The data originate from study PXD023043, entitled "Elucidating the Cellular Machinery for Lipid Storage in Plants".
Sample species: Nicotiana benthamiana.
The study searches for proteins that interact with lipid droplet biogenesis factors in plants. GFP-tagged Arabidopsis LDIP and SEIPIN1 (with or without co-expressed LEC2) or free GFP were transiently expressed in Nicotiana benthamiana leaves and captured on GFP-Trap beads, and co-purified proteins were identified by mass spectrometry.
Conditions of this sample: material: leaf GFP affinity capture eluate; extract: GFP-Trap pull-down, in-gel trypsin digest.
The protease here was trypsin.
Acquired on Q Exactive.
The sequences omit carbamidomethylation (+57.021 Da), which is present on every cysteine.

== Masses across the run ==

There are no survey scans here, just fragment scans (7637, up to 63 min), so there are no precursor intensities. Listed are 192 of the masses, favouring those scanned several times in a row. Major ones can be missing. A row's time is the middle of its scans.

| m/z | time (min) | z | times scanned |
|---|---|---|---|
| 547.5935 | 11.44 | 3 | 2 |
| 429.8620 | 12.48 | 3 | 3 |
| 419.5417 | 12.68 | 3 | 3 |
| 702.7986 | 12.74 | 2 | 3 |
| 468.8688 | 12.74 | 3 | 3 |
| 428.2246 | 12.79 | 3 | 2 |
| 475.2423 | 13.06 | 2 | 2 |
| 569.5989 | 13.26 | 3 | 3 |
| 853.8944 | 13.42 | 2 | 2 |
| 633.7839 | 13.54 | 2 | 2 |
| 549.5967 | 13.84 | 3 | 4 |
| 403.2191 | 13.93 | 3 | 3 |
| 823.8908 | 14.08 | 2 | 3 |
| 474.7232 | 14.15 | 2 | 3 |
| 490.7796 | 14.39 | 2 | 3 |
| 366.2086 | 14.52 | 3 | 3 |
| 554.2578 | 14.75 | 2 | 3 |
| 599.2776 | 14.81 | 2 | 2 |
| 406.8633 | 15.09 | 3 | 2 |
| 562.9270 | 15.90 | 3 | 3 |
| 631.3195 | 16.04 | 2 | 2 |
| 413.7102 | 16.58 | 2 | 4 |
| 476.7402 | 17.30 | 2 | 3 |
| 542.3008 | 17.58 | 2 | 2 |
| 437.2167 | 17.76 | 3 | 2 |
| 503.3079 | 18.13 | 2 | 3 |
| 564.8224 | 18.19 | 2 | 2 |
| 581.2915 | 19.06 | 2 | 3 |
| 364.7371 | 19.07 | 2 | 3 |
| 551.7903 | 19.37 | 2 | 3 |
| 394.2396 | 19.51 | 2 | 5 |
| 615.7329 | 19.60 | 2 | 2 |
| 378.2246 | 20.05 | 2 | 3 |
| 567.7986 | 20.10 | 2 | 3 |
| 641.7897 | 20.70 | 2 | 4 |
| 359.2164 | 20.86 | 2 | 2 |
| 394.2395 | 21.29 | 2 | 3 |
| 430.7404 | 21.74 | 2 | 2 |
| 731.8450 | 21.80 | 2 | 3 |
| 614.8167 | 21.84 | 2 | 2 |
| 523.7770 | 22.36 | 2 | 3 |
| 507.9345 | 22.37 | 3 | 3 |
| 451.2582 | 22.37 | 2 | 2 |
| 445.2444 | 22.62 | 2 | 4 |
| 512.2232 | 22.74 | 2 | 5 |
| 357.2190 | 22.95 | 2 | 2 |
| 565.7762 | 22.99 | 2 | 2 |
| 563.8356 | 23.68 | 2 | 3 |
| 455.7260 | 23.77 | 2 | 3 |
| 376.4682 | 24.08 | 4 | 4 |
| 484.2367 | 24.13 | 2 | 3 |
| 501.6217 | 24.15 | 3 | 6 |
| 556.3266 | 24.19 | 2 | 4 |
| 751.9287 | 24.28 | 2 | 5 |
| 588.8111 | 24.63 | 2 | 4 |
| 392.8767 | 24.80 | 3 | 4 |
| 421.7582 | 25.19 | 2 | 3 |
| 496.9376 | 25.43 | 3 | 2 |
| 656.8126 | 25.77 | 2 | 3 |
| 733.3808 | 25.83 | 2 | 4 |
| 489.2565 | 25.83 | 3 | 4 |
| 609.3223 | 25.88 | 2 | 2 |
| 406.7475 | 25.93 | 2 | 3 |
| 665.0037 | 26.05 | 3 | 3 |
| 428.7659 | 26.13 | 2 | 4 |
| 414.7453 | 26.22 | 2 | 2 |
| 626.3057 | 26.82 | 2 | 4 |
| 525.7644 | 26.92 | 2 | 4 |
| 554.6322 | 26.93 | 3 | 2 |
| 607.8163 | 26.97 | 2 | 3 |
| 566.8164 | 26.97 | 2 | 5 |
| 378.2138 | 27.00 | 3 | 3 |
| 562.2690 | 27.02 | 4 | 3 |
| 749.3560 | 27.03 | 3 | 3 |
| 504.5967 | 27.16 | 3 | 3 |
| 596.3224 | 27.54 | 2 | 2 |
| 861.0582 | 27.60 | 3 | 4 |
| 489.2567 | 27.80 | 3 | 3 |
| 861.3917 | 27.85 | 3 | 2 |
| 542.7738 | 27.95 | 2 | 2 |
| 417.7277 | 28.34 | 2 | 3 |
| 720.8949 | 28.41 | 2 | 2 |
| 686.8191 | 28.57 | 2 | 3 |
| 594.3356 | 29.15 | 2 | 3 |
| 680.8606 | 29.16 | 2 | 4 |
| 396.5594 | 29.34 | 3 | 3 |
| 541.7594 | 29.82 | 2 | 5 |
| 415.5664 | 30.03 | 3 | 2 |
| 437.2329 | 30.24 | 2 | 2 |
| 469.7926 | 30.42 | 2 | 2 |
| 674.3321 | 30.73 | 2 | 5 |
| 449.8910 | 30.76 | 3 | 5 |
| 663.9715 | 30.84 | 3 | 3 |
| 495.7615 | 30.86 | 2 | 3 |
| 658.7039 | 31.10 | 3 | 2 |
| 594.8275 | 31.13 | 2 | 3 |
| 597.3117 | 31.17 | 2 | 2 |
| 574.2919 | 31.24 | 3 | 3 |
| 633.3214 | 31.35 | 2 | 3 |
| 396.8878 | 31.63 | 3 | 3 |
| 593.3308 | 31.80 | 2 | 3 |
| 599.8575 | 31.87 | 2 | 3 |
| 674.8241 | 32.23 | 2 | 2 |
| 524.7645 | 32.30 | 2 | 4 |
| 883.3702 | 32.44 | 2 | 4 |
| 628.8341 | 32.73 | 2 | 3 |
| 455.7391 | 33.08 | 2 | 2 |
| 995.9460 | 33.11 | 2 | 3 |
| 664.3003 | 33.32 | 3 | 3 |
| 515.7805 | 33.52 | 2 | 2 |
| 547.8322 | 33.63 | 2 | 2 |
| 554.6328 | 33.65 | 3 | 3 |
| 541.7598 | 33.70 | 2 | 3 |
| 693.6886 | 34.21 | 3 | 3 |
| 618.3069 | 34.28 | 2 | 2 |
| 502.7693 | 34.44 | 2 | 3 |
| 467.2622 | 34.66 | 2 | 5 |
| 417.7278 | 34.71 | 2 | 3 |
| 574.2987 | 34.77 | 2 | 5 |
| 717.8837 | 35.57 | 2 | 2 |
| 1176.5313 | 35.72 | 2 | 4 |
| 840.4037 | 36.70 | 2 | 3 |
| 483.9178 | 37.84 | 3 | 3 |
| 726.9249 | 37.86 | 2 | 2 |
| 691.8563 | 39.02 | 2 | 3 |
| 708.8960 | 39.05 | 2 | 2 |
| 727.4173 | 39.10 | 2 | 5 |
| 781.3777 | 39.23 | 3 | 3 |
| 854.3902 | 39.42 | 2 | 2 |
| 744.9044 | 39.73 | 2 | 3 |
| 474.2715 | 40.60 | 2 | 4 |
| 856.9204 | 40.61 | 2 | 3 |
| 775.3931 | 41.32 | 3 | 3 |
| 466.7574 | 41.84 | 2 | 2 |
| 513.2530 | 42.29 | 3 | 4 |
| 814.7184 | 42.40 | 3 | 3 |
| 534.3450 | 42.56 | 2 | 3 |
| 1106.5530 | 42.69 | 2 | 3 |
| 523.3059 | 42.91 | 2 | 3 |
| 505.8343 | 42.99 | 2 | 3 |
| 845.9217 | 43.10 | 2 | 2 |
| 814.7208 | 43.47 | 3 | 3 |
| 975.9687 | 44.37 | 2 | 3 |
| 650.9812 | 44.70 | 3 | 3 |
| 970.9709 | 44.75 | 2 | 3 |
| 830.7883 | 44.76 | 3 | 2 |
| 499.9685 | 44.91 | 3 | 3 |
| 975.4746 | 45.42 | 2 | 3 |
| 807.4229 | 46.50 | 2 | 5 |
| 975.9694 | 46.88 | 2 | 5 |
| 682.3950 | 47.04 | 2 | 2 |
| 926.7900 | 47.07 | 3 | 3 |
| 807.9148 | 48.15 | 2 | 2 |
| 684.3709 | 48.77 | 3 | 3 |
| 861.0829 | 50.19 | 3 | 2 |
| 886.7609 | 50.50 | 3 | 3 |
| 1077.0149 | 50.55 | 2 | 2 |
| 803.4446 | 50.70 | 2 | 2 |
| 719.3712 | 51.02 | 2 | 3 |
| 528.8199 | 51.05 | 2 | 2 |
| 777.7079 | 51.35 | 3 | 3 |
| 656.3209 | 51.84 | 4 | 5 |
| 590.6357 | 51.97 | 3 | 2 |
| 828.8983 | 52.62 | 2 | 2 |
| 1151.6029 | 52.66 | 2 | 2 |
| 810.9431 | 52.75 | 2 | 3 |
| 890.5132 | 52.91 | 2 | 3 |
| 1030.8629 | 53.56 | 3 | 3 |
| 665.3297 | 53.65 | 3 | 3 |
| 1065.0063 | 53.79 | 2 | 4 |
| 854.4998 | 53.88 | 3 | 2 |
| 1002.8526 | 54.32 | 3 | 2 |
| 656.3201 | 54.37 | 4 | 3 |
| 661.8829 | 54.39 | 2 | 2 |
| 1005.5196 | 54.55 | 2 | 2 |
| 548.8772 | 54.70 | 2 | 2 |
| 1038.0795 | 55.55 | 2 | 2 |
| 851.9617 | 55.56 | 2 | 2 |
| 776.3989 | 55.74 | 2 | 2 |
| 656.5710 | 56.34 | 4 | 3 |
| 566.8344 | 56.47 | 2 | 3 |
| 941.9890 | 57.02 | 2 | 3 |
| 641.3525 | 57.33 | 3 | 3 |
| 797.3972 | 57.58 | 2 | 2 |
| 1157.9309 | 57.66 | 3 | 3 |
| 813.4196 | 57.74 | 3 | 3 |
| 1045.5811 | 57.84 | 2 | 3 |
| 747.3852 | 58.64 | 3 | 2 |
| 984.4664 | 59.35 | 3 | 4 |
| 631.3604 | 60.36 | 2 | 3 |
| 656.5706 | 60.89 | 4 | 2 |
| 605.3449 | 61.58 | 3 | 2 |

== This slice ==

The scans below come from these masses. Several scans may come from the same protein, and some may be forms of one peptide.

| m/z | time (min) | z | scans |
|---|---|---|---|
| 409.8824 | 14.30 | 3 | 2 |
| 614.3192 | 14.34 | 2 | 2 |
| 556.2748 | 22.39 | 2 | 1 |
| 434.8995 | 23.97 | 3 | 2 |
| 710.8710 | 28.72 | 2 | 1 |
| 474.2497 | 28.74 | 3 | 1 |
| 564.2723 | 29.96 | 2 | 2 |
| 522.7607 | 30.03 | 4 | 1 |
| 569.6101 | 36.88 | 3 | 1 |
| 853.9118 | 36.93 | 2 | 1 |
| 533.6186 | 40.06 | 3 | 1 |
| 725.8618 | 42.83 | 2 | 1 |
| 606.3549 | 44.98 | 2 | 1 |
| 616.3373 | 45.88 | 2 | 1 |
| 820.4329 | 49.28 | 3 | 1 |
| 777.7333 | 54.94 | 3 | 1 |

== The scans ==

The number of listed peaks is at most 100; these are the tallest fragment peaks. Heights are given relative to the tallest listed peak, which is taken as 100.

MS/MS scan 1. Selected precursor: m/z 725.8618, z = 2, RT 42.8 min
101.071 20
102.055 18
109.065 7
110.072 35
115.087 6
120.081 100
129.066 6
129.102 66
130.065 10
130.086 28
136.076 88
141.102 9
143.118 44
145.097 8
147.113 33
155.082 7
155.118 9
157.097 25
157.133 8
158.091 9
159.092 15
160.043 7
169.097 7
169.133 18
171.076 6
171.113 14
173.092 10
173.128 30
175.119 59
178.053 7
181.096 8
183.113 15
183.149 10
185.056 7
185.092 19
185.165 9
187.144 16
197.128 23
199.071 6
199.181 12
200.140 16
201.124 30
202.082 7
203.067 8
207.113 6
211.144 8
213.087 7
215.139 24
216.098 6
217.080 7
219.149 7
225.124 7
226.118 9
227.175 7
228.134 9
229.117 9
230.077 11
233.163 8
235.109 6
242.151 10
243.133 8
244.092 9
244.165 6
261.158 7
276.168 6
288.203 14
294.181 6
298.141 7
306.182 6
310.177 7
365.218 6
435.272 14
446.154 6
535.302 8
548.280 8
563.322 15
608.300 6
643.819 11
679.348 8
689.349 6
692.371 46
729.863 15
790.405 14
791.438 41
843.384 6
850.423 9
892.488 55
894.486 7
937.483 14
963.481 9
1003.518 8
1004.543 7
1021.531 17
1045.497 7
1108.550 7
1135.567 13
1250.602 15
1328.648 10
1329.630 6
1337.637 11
Peaks accounted for:
ion	m/z
immonium F	120.081
y1	175.119
y7	892.488
y5	692.371
y6	791.438
b2	201.124
a2	173.128
immonium Q	101.071
immonium E	102.055
y8	1021.531
y10	1250.602
y4	563.322
b2-H2O	183.113
y2	288.203
y3	435.272
y9	1135.567
y11	1337.637
y1-NH3	158.091
y8-H2O	1003.518
b3-H2O	298.141
SDNE internal	446.154
Candidate: LSDNETVEQFLR [almost certain]

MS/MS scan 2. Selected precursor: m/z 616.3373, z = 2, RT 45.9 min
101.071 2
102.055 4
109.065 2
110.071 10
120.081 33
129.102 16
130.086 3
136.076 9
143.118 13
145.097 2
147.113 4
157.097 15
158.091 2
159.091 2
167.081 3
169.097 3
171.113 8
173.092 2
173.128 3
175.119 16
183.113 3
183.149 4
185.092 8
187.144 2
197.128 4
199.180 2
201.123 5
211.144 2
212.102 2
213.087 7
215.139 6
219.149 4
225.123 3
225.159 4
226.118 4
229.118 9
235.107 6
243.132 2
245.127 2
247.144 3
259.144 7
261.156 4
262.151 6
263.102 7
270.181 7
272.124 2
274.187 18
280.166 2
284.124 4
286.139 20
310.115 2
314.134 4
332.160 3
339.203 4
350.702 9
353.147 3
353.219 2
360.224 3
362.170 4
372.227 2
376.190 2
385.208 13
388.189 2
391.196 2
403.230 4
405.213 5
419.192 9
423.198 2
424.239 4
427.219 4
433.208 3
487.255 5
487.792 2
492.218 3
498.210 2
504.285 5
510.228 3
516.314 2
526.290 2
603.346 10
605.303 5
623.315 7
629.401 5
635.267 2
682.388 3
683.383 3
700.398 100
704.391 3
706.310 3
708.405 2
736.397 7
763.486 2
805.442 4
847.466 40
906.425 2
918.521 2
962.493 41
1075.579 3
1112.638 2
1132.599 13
Peaks accounted for:
ion	m/z
y6	700.398
y8	962.493
y7	847.466
immonium F	120.081
GID internal	286.139
y2	274.187
y1	175.119
a2	129.102
b2	157.097
b4	385.208
GI-CO internal	143.118
y10	1132.599
y5	603.346
y6++	350.702
ID internal	229.118
GI internal	171.113
PS internal	185.092
b3	270.181
DF internal	263.102
DF-CO internal	235.107
IE-CO internal	215.139
SI internal	201.123
y7++	424.239
PSIE internal	427.219
y3	403.230
immonium E	102.055
y9	1075.579
SI-CO internal	173.128
SI-H2O internal	183.113
GIDF internal	433.208
FPS internal	332.160
y6-H2O	682.388
PS-H2O internal	167.081
IE-H2O internal	225.123
y4	516.314
y1-NH3	158.091
IE internal	243.132
PSIEV internal	526.290
FP internal	245.127
Candidate: VGIDFPSIEVR [almost certain]

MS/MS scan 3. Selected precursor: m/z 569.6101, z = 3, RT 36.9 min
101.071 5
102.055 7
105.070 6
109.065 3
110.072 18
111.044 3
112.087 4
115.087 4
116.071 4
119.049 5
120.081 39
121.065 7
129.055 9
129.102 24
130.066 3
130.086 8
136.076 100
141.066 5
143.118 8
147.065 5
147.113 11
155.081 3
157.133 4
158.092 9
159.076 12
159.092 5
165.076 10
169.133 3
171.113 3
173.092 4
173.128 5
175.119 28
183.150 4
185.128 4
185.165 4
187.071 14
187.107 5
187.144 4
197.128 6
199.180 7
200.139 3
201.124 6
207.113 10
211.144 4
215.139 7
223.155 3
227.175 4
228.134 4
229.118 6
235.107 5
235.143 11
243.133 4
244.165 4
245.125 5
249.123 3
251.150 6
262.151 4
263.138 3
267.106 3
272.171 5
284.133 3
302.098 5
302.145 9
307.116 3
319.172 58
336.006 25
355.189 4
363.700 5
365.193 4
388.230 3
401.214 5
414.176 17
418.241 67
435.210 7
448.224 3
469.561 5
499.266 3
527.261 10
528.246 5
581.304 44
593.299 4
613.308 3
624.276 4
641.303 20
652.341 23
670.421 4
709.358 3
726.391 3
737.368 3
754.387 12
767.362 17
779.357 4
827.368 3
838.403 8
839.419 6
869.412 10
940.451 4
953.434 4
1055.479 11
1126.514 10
Peaks accounted for:
ion	m/z
immonium Y	136.076
y4	418.241
y3	319.172
y5	581.304
immonium F	120.081
y1	175.119
y6	652.341
b5	641.303
immonium H	110.072
y7	767.362
b3	414.176
DA internal	187.071
b6	754.387
DA-CO internal	159.076
YV-CO internal	235.143
b9	1055.479
b7	869.412
b4	527.261
AY-CO internal	207.113
b10	1126.514
y3-NH3	302.145
y1-NH3	158.092
y8	838.403
b7++	435.210
immonium E	102.055
HL internal	251.150
ID-CO internal	201.124
ID internal	229.118
y4-NH3	401.214
b9++	528.246
AY internal	235.107
DAD internal	302.098
y2-NH3	245.125
HLN internal	365.193
LN internal	228.134
y2	262.151
b5-NH3	624.276
immonium R-NH3	112.087
y9	953.434
b8	940.451
LN-CO internal	200.139
YV internal	263.138
a5	613.308
a4	499.266
b6-NH3	737.368
EH internal	267.106
HL-CO internal	223.155
a2	249.123
a6	726.391
Candidate: FEHLNIDADAYVGSR [almost certain]

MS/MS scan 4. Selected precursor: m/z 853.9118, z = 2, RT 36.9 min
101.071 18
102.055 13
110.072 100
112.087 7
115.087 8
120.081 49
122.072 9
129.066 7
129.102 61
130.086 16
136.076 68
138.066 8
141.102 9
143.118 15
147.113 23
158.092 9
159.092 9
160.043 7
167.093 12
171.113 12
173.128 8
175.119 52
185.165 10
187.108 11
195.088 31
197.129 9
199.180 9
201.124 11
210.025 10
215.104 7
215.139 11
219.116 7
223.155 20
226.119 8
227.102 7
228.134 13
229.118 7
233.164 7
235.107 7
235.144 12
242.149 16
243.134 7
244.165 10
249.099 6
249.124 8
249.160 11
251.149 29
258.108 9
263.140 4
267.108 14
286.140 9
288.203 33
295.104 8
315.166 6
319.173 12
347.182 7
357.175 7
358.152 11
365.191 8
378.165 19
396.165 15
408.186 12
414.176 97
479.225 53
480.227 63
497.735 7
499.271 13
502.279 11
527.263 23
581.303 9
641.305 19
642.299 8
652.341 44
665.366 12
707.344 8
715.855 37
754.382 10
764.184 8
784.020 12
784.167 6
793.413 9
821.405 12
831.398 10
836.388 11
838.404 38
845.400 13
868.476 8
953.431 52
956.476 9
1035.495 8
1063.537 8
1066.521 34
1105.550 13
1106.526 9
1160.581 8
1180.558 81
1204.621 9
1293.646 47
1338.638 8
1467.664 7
The same neutral mass as scan 3, at another charge and at about the same time. Recurring here: scan 3's b5, b6, y1, y3, y5, y6, y8 and y9.
Peaks accounted for:
ion	m/z
immonium H	110.072
b3	414.176
y11	1180.558
immonium Y	136.076
y9	953.431
y1	175.119
immonium F	120.081
y12	1293.646
y6	652.341
y8	838.404
y13++	715.855
y10	1066.521
HL internal	251.149
b4	527.263
HL-CO internal	223.155
b5	641.305
b3-H2O	396.165
EH internal	267.108
LN internal	228.134
p-NH3++	845.400
immonium E	102.055
y3	319.173
YV-CO internal	235.144
ID-CO internal	201.124
b6	754.382
y5	581.303
y1-NH3	158.092
ADA internal	258.108
HLN internal	365.191
y13-NH3++	707.344
a2	249.124
immonium R-NH3	112.087
ID internal	229.118
AY internal	235.107
EH-H2O internal	249.099
YV internal	263.140
Candidate: FEHLNIDADAYVGSR [almost certain]

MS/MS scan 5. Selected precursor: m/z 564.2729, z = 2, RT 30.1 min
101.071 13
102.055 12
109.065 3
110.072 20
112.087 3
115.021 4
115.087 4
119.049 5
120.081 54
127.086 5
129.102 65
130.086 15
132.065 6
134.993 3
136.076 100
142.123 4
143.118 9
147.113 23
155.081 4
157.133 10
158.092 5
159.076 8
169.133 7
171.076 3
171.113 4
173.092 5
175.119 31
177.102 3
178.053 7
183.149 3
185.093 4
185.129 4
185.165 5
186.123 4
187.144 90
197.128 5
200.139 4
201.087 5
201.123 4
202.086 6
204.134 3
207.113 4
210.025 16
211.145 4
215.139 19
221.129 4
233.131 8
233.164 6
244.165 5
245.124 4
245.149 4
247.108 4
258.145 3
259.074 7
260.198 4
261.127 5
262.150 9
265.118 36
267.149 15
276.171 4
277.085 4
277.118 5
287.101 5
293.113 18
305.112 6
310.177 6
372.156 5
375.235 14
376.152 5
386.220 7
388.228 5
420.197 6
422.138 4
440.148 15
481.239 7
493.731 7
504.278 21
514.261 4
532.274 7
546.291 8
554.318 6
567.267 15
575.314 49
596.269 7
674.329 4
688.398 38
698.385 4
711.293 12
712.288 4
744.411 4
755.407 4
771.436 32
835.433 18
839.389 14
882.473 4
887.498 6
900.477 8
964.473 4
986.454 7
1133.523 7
Peaks accounted for:
ion	m/z
immonium Y	136.076
y5	575.314
y6	688.398
a2	265.118
y7-CH4SO	771.436
y1	175.119
y4	504.278
y7	835.433
b2	293.113
b3	440.148
y3	375.235
immonium E	102.055
y2	262.150
y8-CH4SO	900.477
p-CH4SO++	532.274
y1-NH3	158.092
b3-CH4SO	376.152
b3-H2O	422.138
y8	964.473
y2-NH3	245.124
immonium R-NH3	112.087
Candidate: YEM(+15.99)LAELSR [almost certain]

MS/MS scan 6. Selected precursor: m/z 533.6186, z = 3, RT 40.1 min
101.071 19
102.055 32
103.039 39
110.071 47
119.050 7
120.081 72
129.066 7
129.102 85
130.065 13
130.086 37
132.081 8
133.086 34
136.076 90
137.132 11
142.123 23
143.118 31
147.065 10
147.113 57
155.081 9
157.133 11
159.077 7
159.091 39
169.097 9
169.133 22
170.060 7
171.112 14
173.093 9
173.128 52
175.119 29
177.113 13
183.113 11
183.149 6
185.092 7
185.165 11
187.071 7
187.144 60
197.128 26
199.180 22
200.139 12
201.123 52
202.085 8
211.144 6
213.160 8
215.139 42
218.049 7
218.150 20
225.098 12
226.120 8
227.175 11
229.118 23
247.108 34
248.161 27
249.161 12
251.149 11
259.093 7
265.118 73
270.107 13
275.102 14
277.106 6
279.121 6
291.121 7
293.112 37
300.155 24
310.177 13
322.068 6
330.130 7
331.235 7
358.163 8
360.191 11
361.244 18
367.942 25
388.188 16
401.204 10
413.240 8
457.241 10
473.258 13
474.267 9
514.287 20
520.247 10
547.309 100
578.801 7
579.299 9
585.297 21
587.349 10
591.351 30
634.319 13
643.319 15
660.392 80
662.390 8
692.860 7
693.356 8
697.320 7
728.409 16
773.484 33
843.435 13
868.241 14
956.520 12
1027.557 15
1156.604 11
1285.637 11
Peaks accounted for:
ion	m/z
immonium Y	136.076
y1-H2O	129.102
a2	187.144
y1	147.113
y2-NH3	201.123
immonium H	110.071
b2	215.139
y1-NH3	130.086
immonium E	102.055
y5	591.351
b2-H2O	197.128
ALD internal	300.155
y9++	514.287
y2	218.150
y6	728.409
y9	1027.557
y7	843.435
y11-H2O++	634.319
y2-H2O	200.139
y8	956.520
y10	1156.604
y11	1285.637
y10++ M+1	579.299
y12++ M+1	693.356
VEE internal	358.163
y12++	692.860
y3	331.235
y10++	578.801
EEA internal	330.130
Candidate: ITVEEALDHPYLAK [almost certain]

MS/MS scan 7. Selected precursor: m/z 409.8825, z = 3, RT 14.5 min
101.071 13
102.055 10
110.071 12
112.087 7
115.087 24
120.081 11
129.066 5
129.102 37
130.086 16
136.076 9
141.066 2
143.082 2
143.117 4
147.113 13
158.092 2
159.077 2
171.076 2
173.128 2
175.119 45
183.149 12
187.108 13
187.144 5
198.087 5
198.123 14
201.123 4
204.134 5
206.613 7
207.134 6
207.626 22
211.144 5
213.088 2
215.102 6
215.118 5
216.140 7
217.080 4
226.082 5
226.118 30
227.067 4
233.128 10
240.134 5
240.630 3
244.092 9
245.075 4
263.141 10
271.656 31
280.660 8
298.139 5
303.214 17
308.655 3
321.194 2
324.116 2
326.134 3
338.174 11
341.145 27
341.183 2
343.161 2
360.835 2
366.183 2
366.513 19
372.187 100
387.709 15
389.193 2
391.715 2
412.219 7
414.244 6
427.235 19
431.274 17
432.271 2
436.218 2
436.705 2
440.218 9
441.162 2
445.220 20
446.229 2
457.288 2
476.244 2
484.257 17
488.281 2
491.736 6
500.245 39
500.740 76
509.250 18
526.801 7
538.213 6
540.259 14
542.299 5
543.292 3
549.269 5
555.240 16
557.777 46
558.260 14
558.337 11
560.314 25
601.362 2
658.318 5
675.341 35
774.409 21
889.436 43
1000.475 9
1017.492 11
Peaks accounted for:
ion	m/z
y9+++	372.187
y8-NH3++	500.740
y9++	557.777
y1	175.119
y7	889.436
y8-H2O++	500.245
y5	675.341
y4-H2O++	271.656
PQ internal	226.118
PQD internal	341.145
y4	560.314
y3-NH3++	207.626
y6	774.409
y7++	445.220
y8++	509.250
y2	303.214
y3	431.274
PQDVD internal	555.240
y6++	387.709
PQ-CO internal	198.123
DV-CO internal	187.108
immonium Q	101.071
a2	183.149
y8	1017.492
y5++	338.174
immonium E	102.055
QD internal	244.092
y8-NH3	1000.475
y4++	280.660
y3++	216.140
immonium R-NH3	112.087
y3-NH3	414.244
DV internal	215.102
y4-H2O	542.299
y9-NH3++	549.269
b2	211.144
y5-NH3	658.318
DE-CO internal	217.080
DE-H2O internal	227.067
DE internal	245.075
y4-NH3	543.292
QDV internal	343.161
b4-H2O	436.218
y1-NH3	158.092
b3-H2O	321.194
y7-NH3++	436.705
Candidate: LPQDVDEQKR [almost certain]

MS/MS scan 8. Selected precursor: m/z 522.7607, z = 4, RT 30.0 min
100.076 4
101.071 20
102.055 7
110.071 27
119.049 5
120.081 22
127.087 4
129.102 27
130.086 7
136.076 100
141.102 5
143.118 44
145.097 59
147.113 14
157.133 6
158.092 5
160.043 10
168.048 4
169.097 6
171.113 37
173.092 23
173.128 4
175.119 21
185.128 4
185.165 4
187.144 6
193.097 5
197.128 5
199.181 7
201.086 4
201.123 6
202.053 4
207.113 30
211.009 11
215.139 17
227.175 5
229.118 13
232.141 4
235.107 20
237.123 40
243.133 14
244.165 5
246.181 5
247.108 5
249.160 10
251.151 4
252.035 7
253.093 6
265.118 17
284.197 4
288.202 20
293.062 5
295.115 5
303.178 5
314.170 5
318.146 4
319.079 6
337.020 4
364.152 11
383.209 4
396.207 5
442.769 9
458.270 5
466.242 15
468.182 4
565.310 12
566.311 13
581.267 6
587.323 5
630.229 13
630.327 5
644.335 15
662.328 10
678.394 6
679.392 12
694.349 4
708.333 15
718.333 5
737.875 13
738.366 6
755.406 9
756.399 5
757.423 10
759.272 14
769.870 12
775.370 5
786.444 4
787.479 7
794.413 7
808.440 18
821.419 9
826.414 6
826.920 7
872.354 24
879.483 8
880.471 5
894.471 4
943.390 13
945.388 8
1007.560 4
Peaks accounted for:
ion	m/z
immonium Y	136.076
a2	145.097
immonium H	110.071
b2	173.092
y1	175.119
immonium Q	101.071
y6-CH4SO	644.335
ISQH internal	466.242
y6	708.333
y13-CH4SO++	737.875
y13++	769.870
y11++	662.328
y7-CH4SO	757.423
y7	821.419
immonium E	102.055
y14-CH4SO++	794.413
y14++ M+1	826.920
y14++	826.414
y1-NH3	158.092
b14-NH3++	775.370
y11-CH4SO++	630.327
y4-CH4SO	458.270
SQHD internal	468.182
y9-CH4SO	1007.560
Candidate: TATYISQHDLHIGEM(+15.99)TVR [highly likely]

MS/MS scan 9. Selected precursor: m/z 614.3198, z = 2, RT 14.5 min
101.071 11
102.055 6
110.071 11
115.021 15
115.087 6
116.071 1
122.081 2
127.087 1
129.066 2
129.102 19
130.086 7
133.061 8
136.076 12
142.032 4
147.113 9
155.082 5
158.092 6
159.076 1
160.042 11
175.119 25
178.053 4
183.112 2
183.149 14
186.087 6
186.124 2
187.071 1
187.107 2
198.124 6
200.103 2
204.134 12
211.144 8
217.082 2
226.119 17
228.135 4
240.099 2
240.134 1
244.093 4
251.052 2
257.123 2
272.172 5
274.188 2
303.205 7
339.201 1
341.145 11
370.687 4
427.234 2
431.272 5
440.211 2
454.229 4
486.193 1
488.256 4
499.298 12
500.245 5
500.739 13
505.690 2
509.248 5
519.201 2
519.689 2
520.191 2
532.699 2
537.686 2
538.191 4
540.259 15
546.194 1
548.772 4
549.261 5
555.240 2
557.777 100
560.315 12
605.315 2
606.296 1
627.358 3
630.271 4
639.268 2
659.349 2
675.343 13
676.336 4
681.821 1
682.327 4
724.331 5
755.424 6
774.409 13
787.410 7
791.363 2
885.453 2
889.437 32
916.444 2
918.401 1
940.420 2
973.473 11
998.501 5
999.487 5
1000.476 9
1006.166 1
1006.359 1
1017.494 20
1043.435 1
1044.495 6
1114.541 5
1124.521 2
The same neutral mass as scan 7, in a different charge state and at about the same time. Recurring here: that scan's y3, y4, y5, y6, y7, y8, y8++ and y9++.
Peaks accounted for:
ion	m/z
y9++	557.777
y7	889.437
y1	175.119
y8	1017.494
PQ internal	226.119
a2	183.149
y8-NH3++	500.739
y5	675.343
y6	774.409
y4	560.315
PQD internal	341.145
immonium Q	101.071
y8-NH3	1000.476
b2	211.144
immonium E	102.055
y1-NH3	158.092
PQ-CO internal	198.124
y8-H2O++	500.245
y9	1114.541
y8++	509.248
y8-H2O	999.487
y9-NH3++	549.261
y3	431.272
b4	454.229
y9-H2O++	548.772
QD internal	244.093
PQDV internal	440.211
p-H2O++	605.315
PQDVD internal	555.240
b3	339.201
Candidate: LPQDVDEQKR [almost certain]

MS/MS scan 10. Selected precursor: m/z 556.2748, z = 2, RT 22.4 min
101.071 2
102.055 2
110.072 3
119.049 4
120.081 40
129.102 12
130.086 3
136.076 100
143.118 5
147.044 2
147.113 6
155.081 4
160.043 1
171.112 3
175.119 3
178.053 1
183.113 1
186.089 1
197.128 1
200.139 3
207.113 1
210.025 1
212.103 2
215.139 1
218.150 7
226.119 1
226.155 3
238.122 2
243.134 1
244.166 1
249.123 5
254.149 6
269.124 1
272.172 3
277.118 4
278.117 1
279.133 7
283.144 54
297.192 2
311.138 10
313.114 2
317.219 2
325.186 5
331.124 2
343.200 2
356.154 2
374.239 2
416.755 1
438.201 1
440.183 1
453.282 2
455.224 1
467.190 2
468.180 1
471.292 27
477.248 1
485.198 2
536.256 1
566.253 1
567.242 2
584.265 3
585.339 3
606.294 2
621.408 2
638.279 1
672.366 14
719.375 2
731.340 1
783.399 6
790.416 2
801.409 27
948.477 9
Peaks accounted for:
ion	m/z
immonium Y	136.076
a2	283.144
immonium F	120.081
y8	801.409
y5	471.292
y7	672.366
y1-H2O	129.102
b2	311.138
y9	948.477
y2	218.150
y1	147.113
PGV internal	254.149
y8-H2O	783.399
PGVA internal	325.186
VA-CO internal	143.118
FE-CO internal	249.123
PG internal	155.081
FE internal	277.118
y6	585.339
VA internal	171.112
y1-NH3	130.086
y2-H2O	200.139
NP internal	212.103
y3	317.219
immonium E	102.055
ESN-H2O internal	313.114
y4	374.239
ESN internal	331.124
SNPG internal	356.154
b3	440.183
NPG internal	269.124
Candidate: YFESNPGVAK [almost certain]

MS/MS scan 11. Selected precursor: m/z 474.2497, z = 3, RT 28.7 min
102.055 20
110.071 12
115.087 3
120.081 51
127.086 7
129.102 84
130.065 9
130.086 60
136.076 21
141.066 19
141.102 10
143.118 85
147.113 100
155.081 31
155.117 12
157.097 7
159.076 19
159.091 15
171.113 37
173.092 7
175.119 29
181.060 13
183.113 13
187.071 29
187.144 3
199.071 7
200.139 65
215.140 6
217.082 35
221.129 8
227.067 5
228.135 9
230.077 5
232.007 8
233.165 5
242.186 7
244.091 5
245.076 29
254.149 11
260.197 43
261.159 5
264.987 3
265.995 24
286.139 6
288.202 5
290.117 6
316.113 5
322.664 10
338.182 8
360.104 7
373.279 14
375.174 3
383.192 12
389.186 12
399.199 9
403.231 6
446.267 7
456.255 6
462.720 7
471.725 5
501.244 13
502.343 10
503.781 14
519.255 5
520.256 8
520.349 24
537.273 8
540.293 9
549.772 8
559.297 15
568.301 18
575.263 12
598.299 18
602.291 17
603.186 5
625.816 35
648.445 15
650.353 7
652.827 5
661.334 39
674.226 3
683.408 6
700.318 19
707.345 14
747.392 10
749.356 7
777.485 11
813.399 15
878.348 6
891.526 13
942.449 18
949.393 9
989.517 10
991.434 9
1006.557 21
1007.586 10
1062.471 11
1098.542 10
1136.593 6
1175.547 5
Peaks accounted for:
ion	m/z
y1	147.113
a2	143.118
y1-H2O	129.102
y1-NH3	130.086
immonium F	120.081
y2	260.197
y11++	661.334
b2	171.113
y10++	625.816
y4	520.349
y8	1006.557
immonium E	102.055
y9++	568.301
y5	648.445
y9-H2O++	559.297
y8++	503.781
y3	373.279
y7	891.526
y6	777.485
DED internal	360.104
y7++	446.267
y2-H2O	242.186
b3	286.139
ADE internal	316.113
y11-NH3++	652.827
NEKF internal	519.255
y3++	187.144
Candidate: VADEDNEKFLLK [almost certain]

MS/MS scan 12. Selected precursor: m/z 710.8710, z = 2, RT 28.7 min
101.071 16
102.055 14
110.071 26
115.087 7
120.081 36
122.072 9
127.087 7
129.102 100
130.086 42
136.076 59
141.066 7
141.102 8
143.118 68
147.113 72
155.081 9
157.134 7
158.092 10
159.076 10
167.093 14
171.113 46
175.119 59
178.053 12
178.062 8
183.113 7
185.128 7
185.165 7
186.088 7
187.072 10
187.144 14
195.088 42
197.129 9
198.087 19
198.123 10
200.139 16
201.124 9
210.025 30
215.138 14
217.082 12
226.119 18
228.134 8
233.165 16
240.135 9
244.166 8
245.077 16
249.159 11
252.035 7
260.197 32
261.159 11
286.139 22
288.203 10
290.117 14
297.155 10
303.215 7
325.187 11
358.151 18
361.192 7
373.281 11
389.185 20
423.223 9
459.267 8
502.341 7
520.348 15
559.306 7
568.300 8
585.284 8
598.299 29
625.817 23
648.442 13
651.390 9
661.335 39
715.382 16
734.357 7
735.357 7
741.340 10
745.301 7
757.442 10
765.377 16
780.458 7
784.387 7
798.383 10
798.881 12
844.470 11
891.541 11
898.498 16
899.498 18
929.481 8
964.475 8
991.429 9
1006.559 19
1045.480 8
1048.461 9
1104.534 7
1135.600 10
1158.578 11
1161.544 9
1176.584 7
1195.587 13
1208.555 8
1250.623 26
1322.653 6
The same neutral mass as scan 11, at another charge and at about the same time. Shared peaks include scan 11's y3, y4, y5, y7, y8, y9++, y10++ and y11++.
Peaks accounted for:
ion	m/z
y1-H2O	129.102
y1	147.113
a2	143.118
b2	171.113
y1-NH3	130.086
y11++	661.335
immonium F	120.081
y2	260.197
y10	1250.623
y10++	625.817
b3	286.139
y8	1006.559
y4	520.348
immonium E	102.055
y5	648.442
y7	891.541
y3	373.281
y9	1135.600
b10	1161.544
b9	1048.461
y9++	568.300
y4-H2O	502.341
Candidate: VADEDNEKFLLK [almost certain]

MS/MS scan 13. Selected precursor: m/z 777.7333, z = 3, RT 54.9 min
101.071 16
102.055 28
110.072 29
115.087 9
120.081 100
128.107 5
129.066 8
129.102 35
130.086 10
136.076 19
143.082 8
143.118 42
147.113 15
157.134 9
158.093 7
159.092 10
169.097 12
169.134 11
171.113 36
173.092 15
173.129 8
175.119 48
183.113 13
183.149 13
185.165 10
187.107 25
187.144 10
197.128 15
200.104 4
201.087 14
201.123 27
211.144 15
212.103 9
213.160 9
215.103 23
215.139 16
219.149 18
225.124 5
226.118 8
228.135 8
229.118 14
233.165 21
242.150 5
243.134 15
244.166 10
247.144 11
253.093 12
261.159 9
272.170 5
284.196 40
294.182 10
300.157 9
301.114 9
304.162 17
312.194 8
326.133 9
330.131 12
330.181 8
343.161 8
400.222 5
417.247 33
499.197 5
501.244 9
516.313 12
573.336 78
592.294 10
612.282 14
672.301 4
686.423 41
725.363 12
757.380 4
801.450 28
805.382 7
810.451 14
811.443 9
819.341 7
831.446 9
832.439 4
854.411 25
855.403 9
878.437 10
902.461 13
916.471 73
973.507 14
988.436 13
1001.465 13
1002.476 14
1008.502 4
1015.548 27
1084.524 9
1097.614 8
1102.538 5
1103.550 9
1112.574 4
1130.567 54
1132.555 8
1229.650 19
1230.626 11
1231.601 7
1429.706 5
Peaks accounted for:
ion	m/z
immonium F	120.081
y5	573.336
y8	916.471
y10	1130.567
y1	175.119
a2	143.118
y6	686.423
b3	284.196
b2	171.113
y3	417.247
y7	801.450
immonium E	102.055
EV-CO internal	201.123
y9	1015.548
VD-CO internal	187.107
VD internal	215.103
LF-CO internal	233.165
y11	1229.650
y2	304.162
LE-CO internal	215.139
immonium Q	101.071
LE internal	243.134
AE-CO internal	173.092
AE internal	201.087
EV internal	229.118
b11	973.507
b10	902.461
y4	516.313
DVD internal	330.131
VL-CO internal	185.165
AEV internal	300.157
VL internal	213.160
AA-CO internal	115.087
b9	831.446
LF internal	261.159
b12-H2O	1084.524
AAAE internal	343.161
GA internal	129.066
AA internal	143.082
y1-NH3	158.093
y3-NH3	400.222
LE-H2O internal	225.124
b12	1102.538
y13	1429.706
GAA internal	200.104
y10-H2O	1112.574
Candidate: GILFGSQGAAAEVDVDDLGVLER [almost certain]

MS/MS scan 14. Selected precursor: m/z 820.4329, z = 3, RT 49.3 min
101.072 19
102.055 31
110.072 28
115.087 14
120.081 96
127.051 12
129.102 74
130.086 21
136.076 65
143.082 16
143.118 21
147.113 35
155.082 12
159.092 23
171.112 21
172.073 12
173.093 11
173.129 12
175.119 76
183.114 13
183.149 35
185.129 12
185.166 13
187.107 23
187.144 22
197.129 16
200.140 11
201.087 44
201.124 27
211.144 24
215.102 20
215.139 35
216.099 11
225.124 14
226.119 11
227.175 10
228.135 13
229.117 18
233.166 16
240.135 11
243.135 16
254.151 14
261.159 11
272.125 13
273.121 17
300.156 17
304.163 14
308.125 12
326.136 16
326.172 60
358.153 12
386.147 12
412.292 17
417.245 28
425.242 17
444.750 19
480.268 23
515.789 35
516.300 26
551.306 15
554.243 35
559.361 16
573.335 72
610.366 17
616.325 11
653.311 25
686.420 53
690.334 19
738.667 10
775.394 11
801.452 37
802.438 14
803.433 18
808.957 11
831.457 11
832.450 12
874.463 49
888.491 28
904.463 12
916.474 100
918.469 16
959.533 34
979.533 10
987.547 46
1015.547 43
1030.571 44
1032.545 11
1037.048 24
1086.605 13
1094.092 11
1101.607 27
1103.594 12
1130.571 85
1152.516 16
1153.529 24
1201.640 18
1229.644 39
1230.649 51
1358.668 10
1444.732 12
Compared with scan 13, the neutral mass is about 128.10 Da heavier. Shared peaks include scan 13's y3, y5, y6, y7, y8, y9, y10 and y11. Moved by the same mass: that scan's b3 to 412.292 (b4 here), b9 to 959.533 (b10 here), b10 to 1030.571 (b11 here), b11 to 1101.607 (b12 here), b12 to 1230.649 (b13 here).
Peaks accounted for:
ion	m/z
y8	916.474
immonium F	120.081
y10	1130.571
y1	175.119
y5	573.335
y6	686.420
b13	1230.649
b11	1030.571
y9	1015.547
y11	1229.644
y7	801.452
b11++	515.789
b10	959.533
immonium E	102.055
y3	417.245
b9	888.491
b12	1101.607
b10++	480.268
b9++	444.750
immonium Q	101.072
b4	412.292
GSQ internal	273.121
AEV internal	300.156
b5	559.361
b12++	551.306
y2	304.163
AAE internal	272.125
b15	1444.732
y12	1358.668
Candidate: KGILFGSQGAAAEVDVDDLGVLER [almost certain]

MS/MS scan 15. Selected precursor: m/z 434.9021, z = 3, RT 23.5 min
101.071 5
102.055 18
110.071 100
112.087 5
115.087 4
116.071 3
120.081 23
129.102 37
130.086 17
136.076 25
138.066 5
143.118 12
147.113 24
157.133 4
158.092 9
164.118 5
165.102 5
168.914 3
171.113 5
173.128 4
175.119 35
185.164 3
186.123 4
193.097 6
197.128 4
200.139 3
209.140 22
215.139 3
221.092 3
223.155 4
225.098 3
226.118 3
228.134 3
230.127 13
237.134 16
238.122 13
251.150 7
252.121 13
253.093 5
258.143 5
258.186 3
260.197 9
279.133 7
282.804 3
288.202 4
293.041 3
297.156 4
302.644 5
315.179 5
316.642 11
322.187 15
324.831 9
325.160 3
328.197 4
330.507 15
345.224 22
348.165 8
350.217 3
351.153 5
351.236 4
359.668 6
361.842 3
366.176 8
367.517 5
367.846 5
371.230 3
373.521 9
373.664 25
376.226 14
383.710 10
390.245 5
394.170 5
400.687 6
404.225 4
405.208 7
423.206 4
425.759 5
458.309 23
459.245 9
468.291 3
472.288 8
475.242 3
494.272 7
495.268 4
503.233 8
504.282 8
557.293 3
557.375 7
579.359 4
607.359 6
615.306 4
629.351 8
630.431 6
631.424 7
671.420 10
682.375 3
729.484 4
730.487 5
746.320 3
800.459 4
Peaks accounted for:
ion	m/z
immonium H	110.071
y1	175.119
b6++	373.664
y4	458.309
y3	345.224
immonium E	102.055
b4++	252.121
b5++	316.642
y6	671.420
y1-NH3	158.092
b4	503.233
b3-H2O	348.165
b3	366.176
b2	251.150
y5	557.375
immonium R-NH3	112.087
a2	223.155
y3-NH3	328.197
y2	288.202
y7	800.459
a4	475.242
b6	746.320
Candidate: HLDHENVIGLR [almost certain]
Probable second peptide in the scan: HVISGILK/2 at m/z 433.78, with y1 147.113, b2 237.134, y2 260.197, b3 350.217, b5 494.272, b6 607.359, y7 729.484

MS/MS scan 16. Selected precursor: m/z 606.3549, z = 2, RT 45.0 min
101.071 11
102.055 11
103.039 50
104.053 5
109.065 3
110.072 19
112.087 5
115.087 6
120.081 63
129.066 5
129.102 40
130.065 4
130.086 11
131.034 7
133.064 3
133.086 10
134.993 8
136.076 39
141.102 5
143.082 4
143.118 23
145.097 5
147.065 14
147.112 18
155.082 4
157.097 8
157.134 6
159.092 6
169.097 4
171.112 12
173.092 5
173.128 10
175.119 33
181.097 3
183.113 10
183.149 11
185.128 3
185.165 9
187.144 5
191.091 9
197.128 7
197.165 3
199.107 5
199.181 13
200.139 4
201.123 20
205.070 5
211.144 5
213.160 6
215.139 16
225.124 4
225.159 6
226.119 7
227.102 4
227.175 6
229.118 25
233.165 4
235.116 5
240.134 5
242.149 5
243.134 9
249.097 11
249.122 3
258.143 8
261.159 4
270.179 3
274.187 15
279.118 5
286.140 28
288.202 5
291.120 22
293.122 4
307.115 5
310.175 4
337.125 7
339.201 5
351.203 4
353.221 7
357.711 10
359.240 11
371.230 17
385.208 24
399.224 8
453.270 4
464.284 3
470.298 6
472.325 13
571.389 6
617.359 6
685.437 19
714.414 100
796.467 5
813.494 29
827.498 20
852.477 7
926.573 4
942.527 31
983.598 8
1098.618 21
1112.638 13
Peaks accounted for:
ion	m/z
y6	714.414
a2	129.102
y1	175.119
y8	942.527
GID internal	286.140
b4	385.208
y7	827.498
y2	274.187
y10	1112.638
immonium E	102.055
y6++	357.711
GIDL internal	399.224
b2	157.097
y5	617.359
immonium R-NH3	112.087
b3	270.179
Candidate: VGIDLPTIEVR [more likely than not]; or VGLDLPTIEVR [less likely]
The sequence fits with Ile and with Leu.

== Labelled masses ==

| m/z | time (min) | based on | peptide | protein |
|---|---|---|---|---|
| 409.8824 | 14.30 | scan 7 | LPQDVDEQKR | a variant or close relative of NbPDR2a |
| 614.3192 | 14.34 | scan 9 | LPQDVDEQKR | a variant or close relative of NbPDR2a |
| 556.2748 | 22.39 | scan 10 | YFESNPGVAK | a variant or close relative of NbPDR2a |
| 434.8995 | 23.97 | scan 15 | HLDHENVIGLR | Mitogen-activated protein kinase (Q40598) |
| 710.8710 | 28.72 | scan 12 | VADEDNEKFLLK | NbPDR2a |
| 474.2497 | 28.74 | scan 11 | VADEDNEKFLLK | NbPDR2a |
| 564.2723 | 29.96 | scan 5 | YEM(+15.99)LAELSR | NbPDR2a |
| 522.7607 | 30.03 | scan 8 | TATYISQHDLHIGEM(+15.99)TVR | NbPDR2a |
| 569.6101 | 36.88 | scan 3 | FEHLNIDADAYVGSR | NbPDR2a |
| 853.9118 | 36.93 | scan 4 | FEHLNIDADAYVGSR | NbPDR2a |
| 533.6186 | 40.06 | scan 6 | ITVEEALDHPYLAK | Mitogen-activated protein kinase (Q40598) |
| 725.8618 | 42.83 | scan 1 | LSDNETVEQFLR | a variant or close relative of NbPDR2a |
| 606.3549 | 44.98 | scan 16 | VGIDLPTIEVR (I or L uncertain) | a variant or close relative of NbPDR2a |
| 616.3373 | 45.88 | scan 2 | VGIDFPSIEVR | NbPDR2a |
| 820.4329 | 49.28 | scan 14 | KGILFGSQGAAAEVDVDDLGVLER | NbPDR2a |
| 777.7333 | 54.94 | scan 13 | GILFGSQGAAAEVDVDDLGVLER | NbPDR2a |

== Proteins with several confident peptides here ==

- Scans 1, 2, 3, 4, 5, 7, 8, 9, 10, 11, 12, 13, 14 and 16: 11 peptides of PDR-type ACB transporter (NbPDR2a, A0A0H5AWB5, Nicotiana benthamiana) or of its close relatives.
- Scans 6 and 15: 2 peptides of Mitogen-activated protein kinase (LOC107821857, Q40598, Nicotiana tabacum). These scans cover residues 96-106 and 318-331 of its 375 residues.